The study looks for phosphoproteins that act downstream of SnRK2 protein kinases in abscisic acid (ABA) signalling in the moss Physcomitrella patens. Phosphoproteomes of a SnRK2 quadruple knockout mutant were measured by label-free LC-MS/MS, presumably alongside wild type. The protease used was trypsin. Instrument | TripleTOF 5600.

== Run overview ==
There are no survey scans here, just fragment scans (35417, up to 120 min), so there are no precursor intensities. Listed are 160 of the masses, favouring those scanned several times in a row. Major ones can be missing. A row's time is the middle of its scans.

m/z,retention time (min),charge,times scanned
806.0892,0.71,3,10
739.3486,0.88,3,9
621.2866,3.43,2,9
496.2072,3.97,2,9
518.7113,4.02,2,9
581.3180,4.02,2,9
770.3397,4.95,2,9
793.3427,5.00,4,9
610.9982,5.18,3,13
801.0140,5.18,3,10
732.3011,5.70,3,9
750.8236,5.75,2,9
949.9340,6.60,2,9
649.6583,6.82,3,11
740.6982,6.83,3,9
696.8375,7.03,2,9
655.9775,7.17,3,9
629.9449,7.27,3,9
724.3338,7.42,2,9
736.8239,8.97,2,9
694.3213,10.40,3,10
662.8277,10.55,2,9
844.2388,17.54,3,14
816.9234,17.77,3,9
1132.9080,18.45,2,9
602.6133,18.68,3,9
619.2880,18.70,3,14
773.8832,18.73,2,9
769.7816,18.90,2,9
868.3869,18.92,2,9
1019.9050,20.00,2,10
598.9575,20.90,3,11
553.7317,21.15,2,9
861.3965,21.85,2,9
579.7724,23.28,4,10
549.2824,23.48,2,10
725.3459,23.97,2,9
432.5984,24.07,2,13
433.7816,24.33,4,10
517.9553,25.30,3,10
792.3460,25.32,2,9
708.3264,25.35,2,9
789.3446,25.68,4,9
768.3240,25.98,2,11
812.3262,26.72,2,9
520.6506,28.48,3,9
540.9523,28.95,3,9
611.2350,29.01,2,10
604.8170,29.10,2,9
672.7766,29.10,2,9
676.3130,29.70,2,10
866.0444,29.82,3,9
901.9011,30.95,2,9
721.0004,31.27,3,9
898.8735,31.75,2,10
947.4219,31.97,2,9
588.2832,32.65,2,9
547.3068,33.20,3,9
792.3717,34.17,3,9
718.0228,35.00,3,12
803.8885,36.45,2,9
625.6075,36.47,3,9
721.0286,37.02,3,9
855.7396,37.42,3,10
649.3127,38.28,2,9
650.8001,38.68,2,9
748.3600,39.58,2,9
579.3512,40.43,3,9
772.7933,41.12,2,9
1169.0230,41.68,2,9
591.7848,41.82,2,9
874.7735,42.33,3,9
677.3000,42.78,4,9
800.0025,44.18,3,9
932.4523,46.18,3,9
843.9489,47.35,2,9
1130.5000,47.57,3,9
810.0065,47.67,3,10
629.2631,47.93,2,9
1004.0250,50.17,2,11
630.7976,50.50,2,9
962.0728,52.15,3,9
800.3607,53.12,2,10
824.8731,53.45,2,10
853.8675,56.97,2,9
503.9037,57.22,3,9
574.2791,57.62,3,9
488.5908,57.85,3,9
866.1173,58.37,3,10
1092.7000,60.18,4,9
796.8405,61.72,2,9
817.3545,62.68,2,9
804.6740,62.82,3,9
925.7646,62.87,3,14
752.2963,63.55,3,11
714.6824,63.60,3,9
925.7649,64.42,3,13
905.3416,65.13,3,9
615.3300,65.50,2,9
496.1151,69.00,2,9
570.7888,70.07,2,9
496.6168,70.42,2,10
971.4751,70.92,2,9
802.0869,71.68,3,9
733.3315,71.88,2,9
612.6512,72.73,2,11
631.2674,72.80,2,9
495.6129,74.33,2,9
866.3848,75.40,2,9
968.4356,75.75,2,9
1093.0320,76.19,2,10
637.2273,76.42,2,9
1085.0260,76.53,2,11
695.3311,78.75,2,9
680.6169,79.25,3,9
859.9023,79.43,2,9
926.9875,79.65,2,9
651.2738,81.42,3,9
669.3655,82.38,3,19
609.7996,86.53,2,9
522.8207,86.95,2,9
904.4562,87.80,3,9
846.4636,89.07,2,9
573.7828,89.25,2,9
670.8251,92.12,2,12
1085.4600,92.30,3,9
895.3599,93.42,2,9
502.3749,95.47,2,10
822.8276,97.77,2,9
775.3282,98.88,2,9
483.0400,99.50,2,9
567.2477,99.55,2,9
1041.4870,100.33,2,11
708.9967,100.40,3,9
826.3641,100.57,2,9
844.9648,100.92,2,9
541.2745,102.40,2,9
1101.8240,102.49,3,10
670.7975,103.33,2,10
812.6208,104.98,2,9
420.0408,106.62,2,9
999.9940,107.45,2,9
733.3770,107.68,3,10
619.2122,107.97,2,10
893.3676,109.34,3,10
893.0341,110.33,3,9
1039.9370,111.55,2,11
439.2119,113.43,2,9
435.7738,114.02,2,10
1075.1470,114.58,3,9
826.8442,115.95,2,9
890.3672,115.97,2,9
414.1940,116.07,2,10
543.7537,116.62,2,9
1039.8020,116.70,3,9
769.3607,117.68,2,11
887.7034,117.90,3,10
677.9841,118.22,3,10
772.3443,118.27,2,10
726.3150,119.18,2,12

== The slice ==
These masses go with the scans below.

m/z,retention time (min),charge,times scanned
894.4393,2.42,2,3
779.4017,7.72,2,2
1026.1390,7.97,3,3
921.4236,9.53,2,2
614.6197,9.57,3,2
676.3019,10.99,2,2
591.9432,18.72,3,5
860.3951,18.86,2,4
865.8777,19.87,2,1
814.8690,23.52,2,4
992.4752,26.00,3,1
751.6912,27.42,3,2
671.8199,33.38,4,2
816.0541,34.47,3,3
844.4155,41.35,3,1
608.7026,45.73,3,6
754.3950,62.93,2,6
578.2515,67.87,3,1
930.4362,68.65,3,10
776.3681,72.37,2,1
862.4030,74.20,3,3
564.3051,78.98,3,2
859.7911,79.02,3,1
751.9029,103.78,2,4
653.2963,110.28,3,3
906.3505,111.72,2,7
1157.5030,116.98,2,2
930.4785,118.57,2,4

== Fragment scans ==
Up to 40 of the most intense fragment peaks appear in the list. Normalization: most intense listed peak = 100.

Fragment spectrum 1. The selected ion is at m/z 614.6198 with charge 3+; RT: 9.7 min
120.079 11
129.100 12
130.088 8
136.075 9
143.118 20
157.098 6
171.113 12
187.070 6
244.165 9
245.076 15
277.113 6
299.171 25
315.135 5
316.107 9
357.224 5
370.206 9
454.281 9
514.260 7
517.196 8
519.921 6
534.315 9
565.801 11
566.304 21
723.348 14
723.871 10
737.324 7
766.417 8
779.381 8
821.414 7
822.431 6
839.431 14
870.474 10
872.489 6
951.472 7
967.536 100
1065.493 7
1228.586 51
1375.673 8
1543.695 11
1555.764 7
Annotated peaks: 129.10 y1-H2O | 130.09 y1-NH3 | 136.08 imm(Y) | 143.12 a2 | 171.11 b2 | 187.07 int AD | 245.08 int DE | 299.17 b3 | 357.22 int SLR | 370.21 b4 | 514.26 y6-H3PO4 | 565.80 y11-H3PO4++ | 723.35 y14-H3PO4++ | 870.47 y9-H3PO4 | 967.54 y10-H3PO4 | 1065.49 y10 | 1228.59 y11 | 1543.70 y14
ID: GLQADEYPSLRPSGS[+79.9663]GK, 45%; or GLQADEYPSLRPS[+79.9663]GSGK, 40%; or GLQADEYPS[+79.9663]LRPSGSGK, 5%
The fragments leave the site open.

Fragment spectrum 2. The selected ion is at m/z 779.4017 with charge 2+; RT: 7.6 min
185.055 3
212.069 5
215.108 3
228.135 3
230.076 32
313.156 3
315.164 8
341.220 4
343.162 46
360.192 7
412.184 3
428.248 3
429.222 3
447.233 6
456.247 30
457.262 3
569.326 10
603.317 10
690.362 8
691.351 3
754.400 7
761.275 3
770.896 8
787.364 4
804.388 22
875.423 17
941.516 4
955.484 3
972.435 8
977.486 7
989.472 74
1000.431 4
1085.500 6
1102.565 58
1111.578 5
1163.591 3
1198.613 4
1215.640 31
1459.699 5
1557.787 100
Annotated peaks: 212.07 b2-H2O | 228.14 int NI | 230.08 b2 | 315.16 a3 | 341.22 int NII | 343.16 b3 | 360.19 y4 | 428.25 a4 | 429.22 y5-H2O | 447.23 y5 | 456.25 b4 | 569.33 b5 | 603.32 y7 | 690.36 y8 | 754.40 b7 | 770.90 precursor-NH3++ | 787.36 y9-NH3 | 804.39 y9 | 875.42 y10 | 955.48 b9 | 972.44 y11-NH3 | 989.47 y11 | 1102.57 y12 | 1111.58 b11 | 1198.61 b12 | 1215.64 y13 | 1557.79 precursor
ID: DNIIINANSGVSGAGR, 99%

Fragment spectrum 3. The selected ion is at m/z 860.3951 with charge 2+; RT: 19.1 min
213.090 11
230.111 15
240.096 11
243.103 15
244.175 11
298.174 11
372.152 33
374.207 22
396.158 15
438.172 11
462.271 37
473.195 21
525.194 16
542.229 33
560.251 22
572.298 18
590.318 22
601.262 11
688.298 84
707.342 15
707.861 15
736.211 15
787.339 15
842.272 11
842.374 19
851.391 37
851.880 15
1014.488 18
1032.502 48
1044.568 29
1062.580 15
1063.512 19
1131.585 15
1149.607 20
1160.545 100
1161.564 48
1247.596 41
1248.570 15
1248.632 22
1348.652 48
Annotated peaks: 372.15 b4 | 374.21 int PYL | 590.32 y6-H3PO4 | 601.26 y5 | 688.30 y6 | 851.39 precursor-H2O++ | 851.88 precursor-NH3++ | 1014.49 b10-H2O | 1032.50 b10 | 1062.58 y10-H3PO4 | 1063.51 y9 | 1247.60 y11 | 1348.65 y12
ID: GGQETSPYLVSSSS[+79.9663]LK, 50%; or GGQETSPYLVSSS[+79.9663]SLK, 25%; or GGQETSPYLVSS[+79.9663]SSLK, 15%
The fragments leave the site open.

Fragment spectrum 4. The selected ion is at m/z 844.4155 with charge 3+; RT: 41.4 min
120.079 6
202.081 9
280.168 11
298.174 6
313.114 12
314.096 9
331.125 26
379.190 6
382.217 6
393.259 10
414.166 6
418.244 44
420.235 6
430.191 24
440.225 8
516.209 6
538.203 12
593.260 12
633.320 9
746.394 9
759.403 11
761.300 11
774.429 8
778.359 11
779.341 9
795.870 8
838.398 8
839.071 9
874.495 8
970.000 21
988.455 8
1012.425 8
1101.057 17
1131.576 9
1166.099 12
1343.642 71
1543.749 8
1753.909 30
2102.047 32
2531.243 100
Annotated peaks: 202.08 b2 | 280.17 int PLS-H2O | 298.17 int PLS | 313.11 b3-H2O | 314.10 b3-NH3 | 331.13 b3 | 430.19 b4 | 593.26 b5 | 633.32 y6 | 746.39 y7 | 761.30 b7-NH3 | 838.40 precursor-H2O+++ | 970.00 y18++ | 988.46 b9 | 1101.06 y20++ | 1131.58 y10 | 1343.64 y12 | 1543.75 y14 | 1753.91 y16 | 2102.05 y19
ID: NSEVYNAPLSIPDQEQIGEDGKK, 90%

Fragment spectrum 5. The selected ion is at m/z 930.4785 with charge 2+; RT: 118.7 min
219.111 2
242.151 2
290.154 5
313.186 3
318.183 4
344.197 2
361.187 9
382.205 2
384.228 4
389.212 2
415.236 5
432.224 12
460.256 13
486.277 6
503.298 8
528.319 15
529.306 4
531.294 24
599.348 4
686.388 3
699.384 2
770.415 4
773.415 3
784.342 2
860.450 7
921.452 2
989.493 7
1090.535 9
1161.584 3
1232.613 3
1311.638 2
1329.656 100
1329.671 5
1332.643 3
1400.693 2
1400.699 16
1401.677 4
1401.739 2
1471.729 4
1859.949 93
Annotated peaks: 219.11 b2 | 242.15 int AVA | 313.19 int AVAA | 318.18 b3 | 389.21 b4 | 460.26 b5 | 503.30 a6 | 528.32 y6 | 531.29 b6 | 599.35 y7 | 686.39 y8 | 699.38 b8 | 770.42 b9 | 773.42 y9 | 860.45 y10 | 989.49 y11 | 1090.54 y12 | 1161.58 y13 | 1232.61 y14 | 1311.64 y15-H2O | 1329.67 y15 | 1332.64 b15 | 1400.70 y16 | 1471.73 y17 | 1859.95 precursor
ID: FAVAAAPAATESSSAPAAAAK, 99%

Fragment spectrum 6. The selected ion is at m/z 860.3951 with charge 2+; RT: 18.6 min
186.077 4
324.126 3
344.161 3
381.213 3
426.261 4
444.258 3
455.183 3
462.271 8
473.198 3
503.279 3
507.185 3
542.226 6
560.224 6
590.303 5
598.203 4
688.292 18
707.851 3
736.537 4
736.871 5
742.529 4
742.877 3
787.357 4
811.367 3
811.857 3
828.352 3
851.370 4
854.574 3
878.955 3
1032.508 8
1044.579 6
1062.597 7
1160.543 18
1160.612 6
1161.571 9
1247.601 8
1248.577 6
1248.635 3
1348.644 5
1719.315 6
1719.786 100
Annotated peaks: 455.18 b5-H2O | 473.20 b5 | 503.28 y5-H3PO4 | 542.23 b6-H2O | 560.22 b6 | 590.30 y6-H3PO4 | 688.29 y6 | 787.36 y7 | 1032.51 b10 | 1062.60 y10-H3PO4 | 1160.54 y10 | 1247.60 y11 | 1348.64 y12 | 1719.79 precursor
ID: GGQETSPYLVSSSS[+79.9663]LK, 35%; or GGQETSPYLVSSS[+79.9663]SLK, 30%; or GGQETSPYLVSS[+79.9663]SSLK, 20%
The fragments leave the site open.

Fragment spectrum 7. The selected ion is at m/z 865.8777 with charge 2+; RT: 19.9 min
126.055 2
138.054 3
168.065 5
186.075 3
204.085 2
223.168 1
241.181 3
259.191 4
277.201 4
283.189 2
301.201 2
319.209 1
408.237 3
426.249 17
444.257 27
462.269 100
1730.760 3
Annotated peaks: 1730.76 precursor
ID: EQFES[+79.9663]PVAAEESTVK, 35%; or EQFESPVAAEES[+79.9663]TVK, 15%; or EQFESPVAAEEST[+79.9663]VK, 10%
The fragments leave the site open.

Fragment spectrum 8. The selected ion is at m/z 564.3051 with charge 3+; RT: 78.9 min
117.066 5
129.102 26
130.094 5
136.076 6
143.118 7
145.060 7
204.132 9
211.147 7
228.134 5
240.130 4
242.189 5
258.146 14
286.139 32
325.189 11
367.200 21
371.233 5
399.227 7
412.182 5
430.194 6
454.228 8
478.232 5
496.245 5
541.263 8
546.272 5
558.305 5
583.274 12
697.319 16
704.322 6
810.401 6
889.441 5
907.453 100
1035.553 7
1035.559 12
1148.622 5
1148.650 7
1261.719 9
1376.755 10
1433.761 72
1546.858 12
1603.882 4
Annotated peaks: 117.07 a2 | 129.10 y1-H2O | 136.08 imm(Y) | 145.06 b2 | 204.13 y2 | 228.13 int LN | 240.13 b3-H2O | 242.19 int LK | 258.15 b3 | 286.14 int LGD | 325.19 int PLN | 367.20 y3 | 399.23 int LGDI | 412.18 b5-H2O | 430.19 b5 | 454.23 y8++ | 478.23 y4-H2O | 496.25 y4 | 541.26 int PLNSE | 558.31 precursor-H2O+++ | 583.27 y5 | 697.32 y6 | 704.32 int PLNSEY | 810.40 y7 | 889.44 y8-H2O | 907.45 y8 | 1035.55 y9 | 1148.62 y10 | 1261.72 y11 | 1376.76 y12 | 1433.76 y13 | 1546.86 y14 | 1603.88 y15
ID: SGLGDILKPLNSEYGK, 99%

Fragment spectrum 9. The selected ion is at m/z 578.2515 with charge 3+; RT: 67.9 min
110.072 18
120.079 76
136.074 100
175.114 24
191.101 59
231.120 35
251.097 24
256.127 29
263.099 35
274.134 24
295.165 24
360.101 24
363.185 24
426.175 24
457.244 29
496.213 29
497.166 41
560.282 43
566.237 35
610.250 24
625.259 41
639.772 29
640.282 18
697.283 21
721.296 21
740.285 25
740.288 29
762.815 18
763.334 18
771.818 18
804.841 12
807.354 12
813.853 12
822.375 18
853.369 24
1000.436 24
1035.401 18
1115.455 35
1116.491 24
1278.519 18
Annotated peaks: 110.07 imm(H) | 120.08 imm(F) | 136.07 imm(Y) | 191.10 y2 | 263.10 int FD | 360.10 int DED | 496.21 b4 | 625.26 b5 | 639.77 b10++ | 721.30 b11++ | 740.29 b6 | 762.82 b12-H2O++ | 771.82 b12++ | 853.37 b7 | 1000.44 b8 | 1115.46 b9 | 1278.52 b10
ID: DKHDEDLFDYYTTA, 99%

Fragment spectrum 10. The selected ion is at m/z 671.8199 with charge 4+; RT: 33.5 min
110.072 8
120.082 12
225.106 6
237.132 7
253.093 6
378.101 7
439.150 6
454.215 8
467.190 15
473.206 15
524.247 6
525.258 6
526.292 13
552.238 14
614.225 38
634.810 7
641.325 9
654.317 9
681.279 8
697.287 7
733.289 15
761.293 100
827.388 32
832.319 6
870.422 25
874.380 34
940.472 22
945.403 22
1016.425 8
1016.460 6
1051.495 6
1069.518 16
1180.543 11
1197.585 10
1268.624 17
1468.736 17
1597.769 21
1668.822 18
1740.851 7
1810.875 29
Annotated peaks: 110.07 imm(H) | 120.08 imm(F) | 237.13 b2 | 253.09 int HD | 467.19 b4 | 473.21 b8++ | 526.29 y4 | 614.23 b5 | 634.81 y11++ | 641.33 y5 | 761.29 b6 | 827.39 y7 | 870.42 y16++ | 874.38 b7 | 940.47 y8 | 945.40 b8 | 1016.46 b9 | 1051.50 y9-H2O | 1069.52 y9 | 1180.54 y10-NH3 | 1197.59 y10 | 1268.62 y11 | 1468.74 y13 | 1597.77 y14 | 1668.82 y15 | 1810.88 y17
ID: VHDDM[+15.9949]FLAAAESLAQEIGEDHLEK, 99%

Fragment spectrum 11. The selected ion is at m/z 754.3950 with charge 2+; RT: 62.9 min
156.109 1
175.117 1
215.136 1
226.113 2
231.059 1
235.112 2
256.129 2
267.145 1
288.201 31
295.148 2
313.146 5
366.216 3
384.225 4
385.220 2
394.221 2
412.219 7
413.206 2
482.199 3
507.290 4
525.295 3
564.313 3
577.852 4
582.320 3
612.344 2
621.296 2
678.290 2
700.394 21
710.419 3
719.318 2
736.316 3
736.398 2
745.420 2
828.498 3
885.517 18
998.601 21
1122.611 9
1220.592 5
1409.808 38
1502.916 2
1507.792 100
Annotated peaks: 175.12 y1 | 256.13 b3-H3PO4 | 288.20 y2 | 313.15 b4-H3PO4 | 385.22 y3-H2O | 412.22 b5-H3PO4 | 413.21 int PLSD | 525.30 b6-H3PO4 | 577.85 y11++ | 582.32 b7-H3PO4 | 700.39 y6 | 710.42 b8-H3PO4 | 828.50 y7 | 885.52 y8 | 998.60 y9 | 1122.61 b12-H3PO4 | 1220.59 b12 | 1507.79 precursor
ID: S[+79.9663]VSGVLGKPLSDIR, 80%; or SVS[+79.9663]GVLGKPLSDIR, 20%
The fragments leave the site open.

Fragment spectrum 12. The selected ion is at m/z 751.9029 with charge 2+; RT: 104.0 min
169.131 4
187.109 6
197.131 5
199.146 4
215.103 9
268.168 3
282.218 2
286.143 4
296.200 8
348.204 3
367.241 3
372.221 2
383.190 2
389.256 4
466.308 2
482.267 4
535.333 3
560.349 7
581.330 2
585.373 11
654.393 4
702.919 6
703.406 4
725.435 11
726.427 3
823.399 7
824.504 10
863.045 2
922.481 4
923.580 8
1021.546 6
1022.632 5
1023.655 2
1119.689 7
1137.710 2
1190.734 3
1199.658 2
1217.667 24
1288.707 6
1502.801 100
Annotated peaks: 187.11 a2 | 197.13 int PV | 199.15 int VV | 215.10 b2 | 268.17 int VAP | 286.14 b3 | 296.20 int PVV | 372.22 y3-NH3 | 383.19 b4 | 389.26 y3 | 482.27 b5 | 560.35 y11-H3PO4++ | 581.33 b6 | 585.37 y5 | 654.39 y6-H3PO4 | 702.92 precursor-H3PO4++ | 725.44 y7-H3PO4 | 823.40 y7 | 824.50 y8-H3PO4 | 922.48 y8 | 923.58 y9-H3PO4 | 1021.55 y9 | 1022.63 y10-H3PO4 | 1119.69 y11-H3PO4 | 1190.73 y12-H3PO4 | 1199.66 y11-H2O | 1217.67 y11 | 1288.71 y12 | 1502.80 precursor
ID: DVAPVVVAS[+79.9663]PVNKK, 99%

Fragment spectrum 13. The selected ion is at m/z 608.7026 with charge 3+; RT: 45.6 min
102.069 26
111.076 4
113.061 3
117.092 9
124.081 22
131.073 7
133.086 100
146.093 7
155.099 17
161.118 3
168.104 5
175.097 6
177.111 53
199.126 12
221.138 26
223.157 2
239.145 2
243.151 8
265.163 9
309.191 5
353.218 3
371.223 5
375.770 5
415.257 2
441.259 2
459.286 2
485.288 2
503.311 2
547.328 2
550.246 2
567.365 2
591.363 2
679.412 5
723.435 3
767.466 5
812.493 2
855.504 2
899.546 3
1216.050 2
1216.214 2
Annotated peaks: 485.29 y8++ | 591.36 y10++ | 812.49 y14++ | 855.50 b8
ID: LSLTDIVIDINRVPKK, 90%

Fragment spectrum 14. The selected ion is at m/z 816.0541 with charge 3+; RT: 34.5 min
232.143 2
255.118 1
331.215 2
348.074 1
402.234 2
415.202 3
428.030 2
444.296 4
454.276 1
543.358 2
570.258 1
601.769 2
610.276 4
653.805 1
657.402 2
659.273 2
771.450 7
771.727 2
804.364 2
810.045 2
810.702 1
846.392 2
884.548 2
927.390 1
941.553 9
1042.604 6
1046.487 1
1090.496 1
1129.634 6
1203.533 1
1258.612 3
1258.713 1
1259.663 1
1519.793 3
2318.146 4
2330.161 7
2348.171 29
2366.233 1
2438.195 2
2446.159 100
Annotated peaks: 232.14 y2 | 331.22 y3 | 415.20 b8-H3PO4++ | 444.30 y4 | 543.36 y5 | 610.28 b12-H3PO4++ | 657.40 y6 | 659.27 b12++ | 771.45 y7 | 810.05 precursor-H2O+++ | 846.39 b17-H3PO4++ | 884.55 y8 | 941.55 y9 | 1042.60 y10 | 1090.50 b11-H3PO4 | 1129.63 y11 | 1519.79 y15 | 2446.16 precursor
ID: RRGESSSS[+79.9663]GGFESTGLNNVIVGR, 30%; or RRGES[+79.9663]SSSGGFESTGLNNVIVGR, 25%; or RRGESS[+79.9663]SSGGFESTGLNNVIVGR, 25%; or RRGESSS[+79.9663]SGGFESTGLNNVIVGR, 20%
The fragments leave the site open.

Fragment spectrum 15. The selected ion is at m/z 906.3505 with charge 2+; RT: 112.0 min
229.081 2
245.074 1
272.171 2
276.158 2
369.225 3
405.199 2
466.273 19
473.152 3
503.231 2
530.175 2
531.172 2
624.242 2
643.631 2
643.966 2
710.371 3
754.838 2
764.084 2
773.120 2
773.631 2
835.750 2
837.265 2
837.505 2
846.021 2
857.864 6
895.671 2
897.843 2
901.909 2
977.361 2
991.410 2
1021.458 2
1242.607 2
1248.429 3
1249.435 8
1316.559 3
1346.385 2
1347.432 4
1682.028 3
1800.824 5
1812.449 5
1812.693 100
Annotated peaks: 229.08 b2 | 272.17 y2 | 369.23 y3 | 466.27 y4 | 473.15 b4 | 530.18 b5 | 897.84 precursor-NH3++ | 1248.43 b11-H3PO4
ID: [+42.0106]-ADDEGYEYGHS[+79.9663]PPPR, 80%; or [+42.0106]-ADDEGY[+79.9663]EYGHSPPPR, 5%
The fragments leave the site open.

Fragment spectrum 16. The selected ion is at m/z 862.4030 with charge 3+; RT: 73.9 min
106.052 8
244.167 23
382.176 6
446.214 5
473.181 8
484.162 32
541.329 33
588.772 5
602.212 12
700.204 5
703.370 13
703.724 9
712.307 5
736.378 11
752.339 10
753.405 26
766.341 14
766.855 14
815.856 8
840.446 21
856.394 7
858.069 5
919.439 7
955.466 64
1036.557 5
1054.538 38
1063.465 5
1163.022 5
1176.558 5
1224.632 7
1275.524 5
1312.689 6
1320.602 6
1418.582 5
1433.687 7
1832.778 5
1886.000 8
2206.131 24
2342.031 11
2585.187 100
Annotated peaks: 244.17 y2 | 473.18 b5-H3PO4 | 541.33 y5 | 588.77 b11-H3PO4++ | 602.21 b6-H3PO4 | 700.20 b6 | 736.38 y7-NH3 | 753.41 y7 | 766.34 b14++ | 815.86 b15++ | 840.45 y8 | 856.39 precursor-H2O+++ | 955.47 y9 | 1054.54 y10 | 1063.47 b10-H3PO4 | 1163.02 b22-NH3++ | 1176.56 b11-H3PO4 | 1224.63 y12 | 1320.60 b13-H3PO4 | 1418.58 b13 | 1433.69 b14-H3PO4 | 1832.78 b17 | 1886.00 y18 | 2342.03 b22 | 2585.19 precursor
ID: S[+79.9663]GSC[+57.0215]VEPHQVLSGIVDSPDPSLPK, 75%; or SGS[+79.9663]C[+57.0215]VEPHQVLSGIVDSPDPSLPK, 25%
The fragments leave the site open.

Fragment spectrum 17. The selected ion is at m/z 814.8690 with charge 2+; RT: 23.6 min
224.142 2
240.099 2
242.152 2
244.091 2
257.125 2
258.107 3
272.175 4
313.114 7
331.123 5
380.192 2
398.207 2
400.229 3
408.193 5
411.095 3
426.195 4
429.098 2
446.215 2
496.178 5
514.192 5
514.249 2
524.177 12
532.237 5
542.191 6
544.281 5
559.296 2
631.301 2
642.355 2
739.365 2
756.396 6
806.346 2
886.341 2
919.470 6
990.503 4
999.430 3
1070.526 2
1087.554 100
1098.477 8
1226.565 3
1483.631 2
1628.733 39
Annotated peaks: 240.10 int EQ-H2O | 244.09 b3-H3PO4 | 258.11 int EQ | 272.18 y2 | 331.12 b4-H3PO4 | 400.23 y3 | 411.10 b4-H2O | 429.10 b4 | 514.19 a5 | 524.18 b5-H2O | 542.19 b5 | 544.28 y9++ | 642.36 y5 | 739.37 y6-NH3 | 756.40 y6 | 806.35 precursor-NH3++ | 919.47 y7 | 990.50 y8 | 1070.53 y9-NH3 | 1087.55 y9 | 1628.73 precursor
ID: SS[+79.9663]SSIPAYNLEQPR, 50%; or SSS[+79.9663]SIPAYNLEQPR, 25%; or S[+79.9663]SSSIPAYNLEQPR, 20%
The fragments leave the site open.

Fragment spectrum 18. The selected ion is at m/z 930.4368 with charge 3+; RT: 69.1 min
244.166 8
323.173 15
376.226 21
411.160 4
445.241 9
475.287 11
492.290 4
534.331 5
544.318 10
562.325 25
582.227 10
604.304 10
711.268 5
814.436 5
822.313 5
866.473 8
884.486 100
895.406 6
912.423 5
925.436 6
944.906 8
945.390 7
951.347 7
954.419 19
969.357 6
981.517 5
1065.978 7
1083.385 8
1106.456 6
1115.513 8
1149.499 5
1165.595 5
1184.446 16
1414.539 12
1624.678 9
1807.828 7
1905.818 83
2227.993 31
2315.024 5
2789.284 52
Annotated peaks: 244.17 y2 | 323.17 int PPQ | 376.23 b3 | 411.16 y3 | 475.29 b4 | 534.33 a5 | 544.32 b5-H2O | 562.33 b5 | 582.23 y5 | 711.27 y6 | 822.31 y7-H2O | 866.47 b8-H2O | 884.49 b8 | 944.91 y17-NH3++ | 951.35 y8-H2O | 969.36 y8 | 1065.98 y19++ | 1083.39 y9 | 1149.50 y21-NH3++ | 1184.45 y10 | 1414.54 y12 | 1624.68 y14 | 1807.83 y17-H3PO4 | 1905.82 y17 | 2227.99 y20 | 2315.02 y21 | 2789.28 precursor
ID: VLYVSPPQPPSPITETNEEEGNS[+79.9663]PK, 99%

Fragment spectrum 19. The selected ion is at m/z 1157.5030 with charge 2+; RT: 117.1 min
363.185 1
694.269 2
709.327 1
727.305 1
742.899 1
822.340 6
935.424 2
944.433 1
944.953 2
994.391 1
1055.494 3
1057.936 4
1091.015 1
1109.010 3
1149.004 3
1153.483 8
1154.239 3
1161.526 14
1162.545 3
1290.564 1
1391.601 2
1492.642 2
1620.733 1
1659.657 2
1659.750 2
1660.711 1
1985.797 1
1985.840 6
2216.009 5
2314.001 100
Annotated peaks: 363.19 y3 | 822.34 b7 | 935.42 y8 | 944.43 y17-H3PO4++ | 1055.49 b10-H3PO4 | 1149.00 precursor-NH3++ | 1153.48 b10 | 1161.53 y10 | 1290.56 y11 | 1391.60 y12 | 1492.64 b13 | 1620.73 b14 | 1659.66 y14 | 1985.84 y17 | 2314.00 precursor
ID: SLQPTQS[+79.9663]TTEPEIQSDESEK, 70%; or SLQPTQST[+79.9663]TEPEIQSDESEK, 20%
The fragments leave the site open.

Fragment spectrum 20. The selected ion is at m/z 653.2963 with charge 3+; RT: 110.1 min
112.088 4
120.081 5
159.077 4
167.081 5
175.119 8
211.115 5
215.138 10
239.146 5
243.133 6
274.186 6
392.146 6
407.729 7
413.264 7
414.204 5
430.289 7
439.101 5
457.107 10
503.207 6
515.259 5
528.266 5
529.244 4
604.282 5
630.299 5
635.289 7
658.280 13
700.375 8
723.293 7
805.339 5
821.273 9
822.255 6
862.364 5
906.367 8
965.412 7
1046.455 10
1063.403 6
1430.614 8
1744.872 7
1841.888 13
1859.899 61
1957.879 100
Annotated peaks: 112.09 imm(R-NH3) | 120.08 imm(F) | 159.08 a2 | 175.12 y1 | 392.15 int DEF | 407.73 y7++ | 413.26 y3-NH3 | 414.20 b4 | 430.29 y3 | 529.24 b5 | 658.28 b6 | 700.38 y6-NH3 | 805.34 b7 | 1046.46 b10-H3PO4 | 1430.61 b14-H3PO4 | 1744.87 y16-H3PO4 | 1957.88 precursor
ID: DAARDEFTAS[+79.9663]PTADVRR, 80%; or DAARDEFT[+79.9663]ASPTADVRR, 15%
The fragments leave the site open.

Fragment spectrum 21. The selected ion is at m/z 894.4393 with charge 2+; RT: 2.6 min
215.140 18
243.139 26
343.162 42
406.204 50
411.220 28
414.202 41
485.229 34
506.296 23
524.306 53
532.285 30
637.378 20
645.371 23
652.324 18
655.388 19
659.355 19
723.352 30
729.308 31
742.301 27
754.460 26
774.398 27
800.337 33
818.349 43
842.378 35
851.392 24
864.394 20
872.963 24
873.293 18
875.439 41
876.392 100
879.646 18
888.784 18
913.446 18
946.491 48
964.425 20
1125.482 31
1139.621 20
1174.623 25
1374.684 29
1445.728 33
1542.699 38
Annotated peaks: 343.16 b3 | 414.20 b4 | 485.23 b5 | 652.32 y11++ | 723.35 y13++ | 729.31 b7 | 774.40 y6 | 842.38 b8 | 875.44 y7 | 946.49 y8 | 1374.68 y12 | 1445.73 y13
ID: [+42.0106]-TAQAAEDLATELEQQK, 90%

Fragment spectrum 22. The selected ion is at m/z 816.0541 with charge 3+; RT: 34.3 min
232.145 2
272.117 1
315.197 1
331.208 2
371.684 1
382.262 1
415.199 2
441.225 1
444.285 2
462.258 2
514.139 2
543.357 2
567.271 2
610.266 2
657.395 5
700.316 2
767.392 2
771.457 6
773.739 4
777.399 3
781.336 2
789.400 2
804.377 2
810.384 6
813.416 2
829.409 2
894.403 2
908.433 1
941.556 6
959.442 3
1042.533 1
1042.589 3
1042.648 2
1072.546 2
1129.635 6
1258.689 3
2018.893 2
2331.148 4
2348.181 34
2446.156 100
Annotated peaks: 232.15 y2 | 331.21 y3 | 371.68 b7-H3PO4++ | 415.20 b8-H3PO4++ | 444.29 y4 | 543.36 y5 | 610.27 b12-H3PO4++ | 657.40 y6 | 771.46 y7 | 810.38 precursor-NH3+++ | 941.56 y9 | 1042.59 y10 | 1129.64 y11 | 1258.69 y12 | 2446.16 precursor
ID: RRGESSS[+79.9663]SGGFESTGLNNVIVGR, 35%; or RRGESS[+79.9663]SSGGFESTGLNNVIVGR, 25%; or RRGES[+79.9663]SSSGGFESTGLNNVIVGR, 25%; or RRGESSSS[+79.9663]GGFESTGLNNVIVGR, 10%
The fragments leave the site open.

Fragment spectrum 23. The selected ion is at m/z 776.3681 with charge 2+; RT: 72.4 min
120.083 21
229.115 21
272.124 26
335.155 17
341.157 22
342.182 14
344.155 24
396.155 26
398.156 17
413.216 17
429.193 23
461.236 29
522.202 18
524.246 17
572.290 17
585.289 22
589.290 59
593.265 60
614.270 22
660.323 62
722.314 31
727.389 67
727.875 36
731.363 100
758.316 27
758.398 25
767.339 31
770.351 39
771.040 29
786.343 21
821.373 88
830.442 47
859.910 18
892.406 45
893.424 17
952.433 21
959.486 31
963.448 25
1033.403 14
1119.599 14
Annotated peaks: 120.08 imm(F) | 229.12 y2-NH3 | 272.12 int AAE | 344.16 int QTGG | 461.24 y5 | 589.29 y6 | 593.27 b6 | 660.32 y7 | 731.36 y8 | 821.37 b8 | 830.44 y9 | 892.41 b9 | 959.49 y10 | 963.45 b10
ID: STDFAAEVAAQTGGQV, 90%

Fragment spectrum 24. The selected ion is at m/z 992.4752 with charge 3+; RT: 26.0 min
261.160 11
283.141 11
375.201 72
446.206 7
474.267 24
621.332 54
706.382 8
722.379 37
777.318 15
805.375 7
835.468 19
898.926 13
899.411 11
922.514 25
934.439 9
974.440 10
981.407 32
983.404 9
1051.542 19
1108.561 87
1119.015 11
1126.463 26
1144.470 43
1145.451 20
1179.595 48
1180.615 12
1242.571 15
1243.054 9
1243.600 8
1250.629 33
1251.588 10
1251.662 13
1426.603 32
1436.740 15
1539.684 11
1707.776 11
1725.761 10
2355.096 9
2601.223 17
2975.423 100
Annotated peaks: 261.16 y2 | 283.14 int PNA | 375.20 y3 | 446.21 int YPNA | 474.27 y4 | 621.33 y5 | 722.38 y6 | 777.32 b8 | 835.47 y7 | 922.51 y8 | 981.41 b10 | 1051.54 y9 | 1108.56 y10 | 1126.46 b11-H2O | 1144.47 b11 | 1179.60 y11 | 1250.63 y12 | 1426.60 b14 | 1436.74 y14 | 1539.68 b15 | 1707.78 b17-H2O | 1725.76 b17 | 2355.10 b24 | 2601.22 b26 | 2975.42 precursor
ID: M[+15.9949]GADDGTLGFYPNAISVAAGESITFVNNK, 99%

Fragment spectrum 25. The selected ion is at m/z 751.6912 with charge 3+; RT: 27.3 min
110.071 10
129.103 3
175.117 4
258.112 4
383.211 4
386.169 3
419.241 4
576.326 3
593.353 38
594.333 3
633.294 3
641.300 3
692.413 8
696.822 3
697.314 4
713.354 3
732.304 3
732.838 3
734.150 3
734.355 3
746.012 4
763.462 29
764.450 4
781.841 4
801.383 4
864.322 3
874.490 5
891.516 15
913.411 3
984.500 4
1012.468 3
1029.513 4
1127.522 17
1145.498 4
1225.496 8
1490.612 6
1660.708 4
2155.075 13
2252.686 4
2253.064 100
Annotated peaks: 110.07 imm(H) | 175.12 y1 | 258.11 b3 | 383.21 y3 | 419.24 int PLAH | 576.33 y5-NH3 | 593.35 y5 | 692.41 y6 | 696.82 b13-H3PO4++ | 746.01 precursor-NH3+++ | 763.46 y7 | 864.32 b8 | 874.49 y8-NH3 | 891.52 y8 | 913.41 b9-H3PO4 | 1012.47 b10-H3PO4 | 1127.52 b11-H3PO4 | 1225.50 b11 | 1490.61 b13 | 1660.71 b15 | 2253.06 precursor
ID: AADS[+79.9663]PARDFVDHQAVPLAHR, 99%

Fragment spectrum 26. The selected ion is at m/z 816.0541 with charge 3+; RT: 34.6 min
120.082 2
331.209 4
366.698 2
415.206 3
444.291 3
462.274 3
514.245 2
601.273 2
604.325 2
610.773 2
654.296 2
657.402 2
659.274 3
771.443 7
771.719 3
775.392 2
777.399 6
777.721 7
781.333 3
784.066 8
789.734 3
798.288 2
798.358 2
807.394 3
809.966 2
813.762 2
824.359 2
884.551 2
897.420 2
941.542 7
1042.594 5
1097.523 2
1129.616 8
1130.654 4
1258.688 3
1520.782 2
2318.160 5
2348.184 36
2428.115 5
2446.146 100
Annotated peaks: 120.08 imm(F) | 331.21 y3 | 415.21 b8-H3PO4++ | 444.29 y4 | 657.40 y6 | 659.27 b12++ | 771.44 y7 | 941.54 y9 | 1042.59 y10 | 1129.62 y11 | 1258.69 y12 | 2446.15 precursor
ID: RRGESSSS[+79.9663]GGFESTGLNNVIVGR, 30%; or RRGES[+79.9663]SSSGGFESTGLNNVIVGR, 20%; or RRGESS[+79.9663]SSGGFESTGLNNVIVGR, 20%; or RRGESSS[+79.9663]SGGFESTGLNNVIVGR, 20%
The fragments leave the site open.

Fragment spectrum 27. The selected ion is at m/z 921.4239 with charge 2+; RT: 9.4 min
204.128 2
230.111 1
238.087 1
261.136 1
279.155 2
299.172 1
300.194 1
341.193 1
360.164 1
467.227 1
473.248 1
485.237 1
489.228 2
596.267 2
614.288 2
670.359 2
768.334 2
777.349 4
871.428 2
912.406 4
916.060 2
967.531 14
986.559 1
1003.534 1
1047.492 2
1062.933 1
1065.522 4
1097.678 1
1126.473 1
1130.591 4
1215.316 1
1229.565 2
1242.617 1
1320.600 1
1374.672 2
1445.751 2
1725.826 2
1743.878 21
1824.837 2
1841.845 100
Annotated peaks: 299.17 b3 | 467.23 b5-H2O | 485.24 b5 | 596.27 b6-H2O | 614.29 b6 | 670.36 y7-H3PO4 | 768.33 y7 | 777.35 b7 | 912.41 precursor-H2O++ | 967.53 y10-H3PO4 | 1047.49 y10-H2O | 1065.52 y10 | 1130.59 y11-H3PO4 | 1374.67 y13-H3PO4 | 1841.85 precursor
ID: GLQADEYPSLRPSGS[+79.9663]GK, 55%; or GLQADEYPSLRPS[+79.9663]GSGK, 35%
The fragments leave the site open.

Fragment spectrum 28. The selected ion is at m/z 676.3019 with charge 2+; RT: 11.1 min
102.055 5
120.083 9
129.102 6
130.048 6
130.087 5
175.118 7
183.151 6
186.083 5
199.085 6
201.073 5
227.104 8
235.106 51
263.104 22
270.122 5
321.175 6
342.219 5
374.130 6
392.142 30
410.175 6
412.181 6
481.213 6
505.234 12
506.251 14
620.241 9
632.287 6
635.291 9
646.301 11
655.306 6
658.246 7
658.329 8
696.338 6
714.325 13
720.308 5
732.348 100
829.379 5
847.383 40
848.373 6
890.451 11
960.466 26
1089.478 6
Annotated peaks: 102.06 imm(E) | 120.08 imm(F) | 129.10 y1-H2O | 130.09 y1-NH3 | 235.11 a2 | 263.10 b2 | 321.18 y3 | 374.13 b3-H2O | 392.14 b3 | 412.18 int PEGQ | 505.23 b4 | 506.25 y5 | 635.29 y6 | 732.35 y7 | 829.38 y8-H2O | 847.38 y8 | 960.47 y9
ID: DFELDPEGQSSK, 99%

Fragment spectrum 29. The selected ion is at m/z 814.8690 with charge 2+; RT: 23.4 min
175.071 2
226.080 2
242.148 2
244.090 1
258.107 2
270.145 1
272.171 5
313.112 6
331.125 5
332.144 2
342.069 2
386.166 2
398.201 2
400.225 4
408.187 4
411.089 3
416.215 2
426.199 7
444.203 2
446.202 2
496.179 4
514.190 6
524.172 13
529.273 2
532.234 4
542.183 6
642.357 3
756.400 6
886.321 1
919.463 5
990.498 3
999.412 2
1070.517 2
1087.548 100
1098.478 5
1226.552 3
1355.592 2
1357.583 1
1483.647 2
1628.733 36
Annotated peaks: 175.07 b2 | 244.09 b3-H3PO4 | 258.11 int EQ | 272.17 y2 | 331.13 b4-H3PO4 | 342.07 b3 | 400.23 y3 | 411.09 b4-H2O | 444.20 b5-H3PO4 | 446.20 int PAYN | 514.19 a5 | 524.17 b5-H2O | 529.27 y4 | 542.18 b5 | 642.36 y5 | 756.40 y6 | 919.46 y7 | 990.50 y8 | 1070.52 y9-NH3 | 1087.55 y9 | 1628.73 precursor
ID: SSS[+79.9663]SIPAYNLEQPR, 85%; or S[+79.9663]SSSIPAYNLEQPR, 5%
The fragments leave the site open.

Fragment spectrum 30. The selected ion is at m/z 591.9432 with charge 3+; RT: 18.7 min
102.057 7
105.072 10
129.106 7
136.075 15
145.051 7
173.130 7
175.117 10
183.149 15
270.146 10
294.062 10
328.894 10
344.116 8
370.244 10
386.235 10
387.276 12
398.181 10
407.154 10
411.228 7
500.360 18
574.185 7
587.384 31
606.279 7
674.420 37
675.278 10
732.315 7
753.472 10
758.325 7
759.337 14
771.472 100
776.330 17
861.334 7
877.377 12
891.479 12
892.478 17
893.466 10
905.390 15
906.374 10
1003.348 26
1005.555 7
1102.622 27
Annotated peaks: 136.08 imm(Y) | 175.12 y1 | 370.24 y3-NH3 | 386.24 y7++ | 387.28 y3 | 500.36 y4 | 587.38 y5 | 674.42 y6 | 675.28 b7-H3PO4 | 753.47 y7-H2O | 771.47 y7 | 776.33 b8-H3PO4 | 905.39 b9-H3PO4 | 1003.35 b9
ID: GGYGRDS[+79.9663]TEPSSLLVR, 85%; or GGYGRDST[+79.9663]EPSSLLVR, 15%
The fragments leave the site open.

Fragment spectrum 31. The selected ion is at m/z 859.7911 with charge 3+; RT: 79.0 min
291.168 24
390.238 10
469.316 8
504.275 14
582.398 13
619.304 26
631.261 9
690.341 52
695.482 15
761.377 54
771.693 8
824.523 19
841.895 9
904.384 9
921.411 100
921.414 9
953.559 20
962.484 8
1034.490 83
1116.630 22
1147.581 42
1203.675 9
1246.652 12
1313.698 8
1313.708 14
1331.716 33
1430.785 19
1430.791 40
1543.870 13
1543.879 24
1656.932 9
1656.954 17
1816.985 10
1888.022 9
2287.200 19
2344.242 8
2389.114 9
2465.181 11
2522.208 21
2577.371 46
Annotated peaks: 291.17 y3 | 390.24 y4 | 469.32 b4 | 504.28 y5 | 582.40 b5 | 619.30 y6 | 690.34 y7 | 695.48 b6 | 761.38 y8 | 824.52 b7 | 904.38 y9-NH3 | 921.41 y9 | 953.56 b8 | 1034.49 y10 | 1116.63 b9 | 1147.58 y11 | 1203.68 b10 | 1246.65 y12 | 1313.71 b11-H2O | 1331.72 b11 | 1430.79 b12 | 1543.87 b13 | 1656.95 b14 | 1816.99 b15 | 1888.02 b16 | 2287.20 b20 | 2344.24 b21 | 2577.37 precursor
ID: KLVQLLEEYSQVLIC[+57.0215]AADNVGSK, 99%

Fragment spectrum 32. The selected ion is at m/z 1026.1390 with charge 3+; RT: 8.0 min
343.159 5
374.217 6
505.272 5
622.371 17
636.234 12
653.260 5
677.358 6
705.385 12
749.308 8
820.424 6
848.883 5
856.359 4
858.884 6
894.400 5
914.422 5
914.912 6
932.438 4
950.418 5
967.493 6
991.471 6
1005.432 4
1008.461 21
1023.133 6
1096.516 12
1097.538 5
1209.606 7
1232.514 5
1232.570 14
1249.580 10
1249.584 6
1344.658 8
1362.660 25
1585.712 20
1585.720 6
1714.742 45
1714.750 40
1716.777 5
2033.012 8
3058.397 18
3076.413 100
Annotated peaks: 343.16 b3 | 505.27 y5 | 636.23 b5-NH3 | 653.26 b5 | 705.39 y7 | 749.31 b6-NH3 | 820.42 y8 | 894.40 b7 | 914.42 y14++ | 967.49 y9 | 1005.43 b8-NH3 | 1096.52 y10 | 1209.61 y11 | 1232.57 b10-NH3 | 1249.58 b10 | 1344.66 b11-H2O | 1362.66 b11 | 1714.74 y13 | 3076.41 precursor
ID: QVDYM[+15.9949]IQQNLIPC[+305.0682]IEFDTVGSVSR, 40%

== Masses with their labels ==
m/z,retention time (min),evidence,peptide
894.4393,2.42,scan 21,[+42.0106]-TAQAAEDLATELEQQK
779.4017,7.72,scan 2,DNIIINANSGVSGAGR
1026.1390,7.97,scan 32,QVDYM[+15.9949]IQQNLIPC[+305.0682]IEFDTVGSVSR (only a guess)
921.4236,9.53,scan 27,GLQADEYPSLRPSGS[+79.9663]GK (site uncertain)
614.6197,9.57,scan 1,GLQADEYPSLRPSGS[+79.9663]GK (site uncertain)
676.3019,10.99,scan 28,DFELDPEGQSSK
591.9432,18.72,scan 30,GGYGRDS[+79.9663]TEPSSLLVR (site uncertain)
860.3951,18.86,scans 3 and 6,GGQETSPYLVSSSS[+79.9663]LK (site uncertain)
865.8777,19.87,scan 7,EQFES[+79.9663]PVAAEESTVK (only a guess)
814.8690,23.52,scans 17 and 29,SSS[+79.9663]SIPAYNLEQPR (site uncertain)
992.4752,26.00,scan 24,M[+15.9949]GADDGTLGFYPNAISVAAGESITFVNNK
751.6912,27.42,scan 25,AADS[+79.9663]PARDFVDHQAVPLAHR
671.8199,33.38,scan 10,VHDDM[+15.9949]FLAAAESLAQEIGEDHLEK
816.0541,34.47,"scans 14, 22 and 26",RRGESSS[+79.9663]SGGFESTGLNNVIVGR (site uncertain)
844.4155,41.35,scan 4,NSEVYNAPLSIPDQEQIGEDGKK
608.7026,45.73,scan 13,LSLTDIVIDINRVPKK
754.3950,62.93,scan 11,S[+79.9663]VSGVLGKPLSDIR (site uncertain)
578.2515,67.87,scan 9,DKHDEDLFDYYTTA
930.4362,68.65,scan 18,VLYVSPPQPPSPITETNEEEGNS[+79.9663]PK
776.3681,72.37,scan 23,STDFAAEVAAQTGGQV
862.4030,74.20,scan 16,S[+79.9663]GSC[+57.0215]VEPHQVLSGIVDSPDPSLPK (site uncertain)
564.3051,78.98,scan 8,SGLGDILKPLNSEYGK
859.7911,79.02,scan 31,KLVQLLEEYSQVLIC[+57.0215]AADNVGSK
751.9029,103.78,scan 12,DVAPVVVAS[+79.9663]PVNKK
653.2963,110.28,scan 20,DAARDEFTAS[+79.9663]PTADVRR (site uncertain)
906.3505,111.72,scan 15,[+42.0106]-ADDEGYEYGHS[+79.9663]PPPR (site uncertain)
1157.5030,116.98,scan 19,SLQPTQS[+79.9663]TTEPEIQSDESEK (site uncertain)
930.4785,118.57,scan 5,FAVAAAPAATESSSAPAAAAK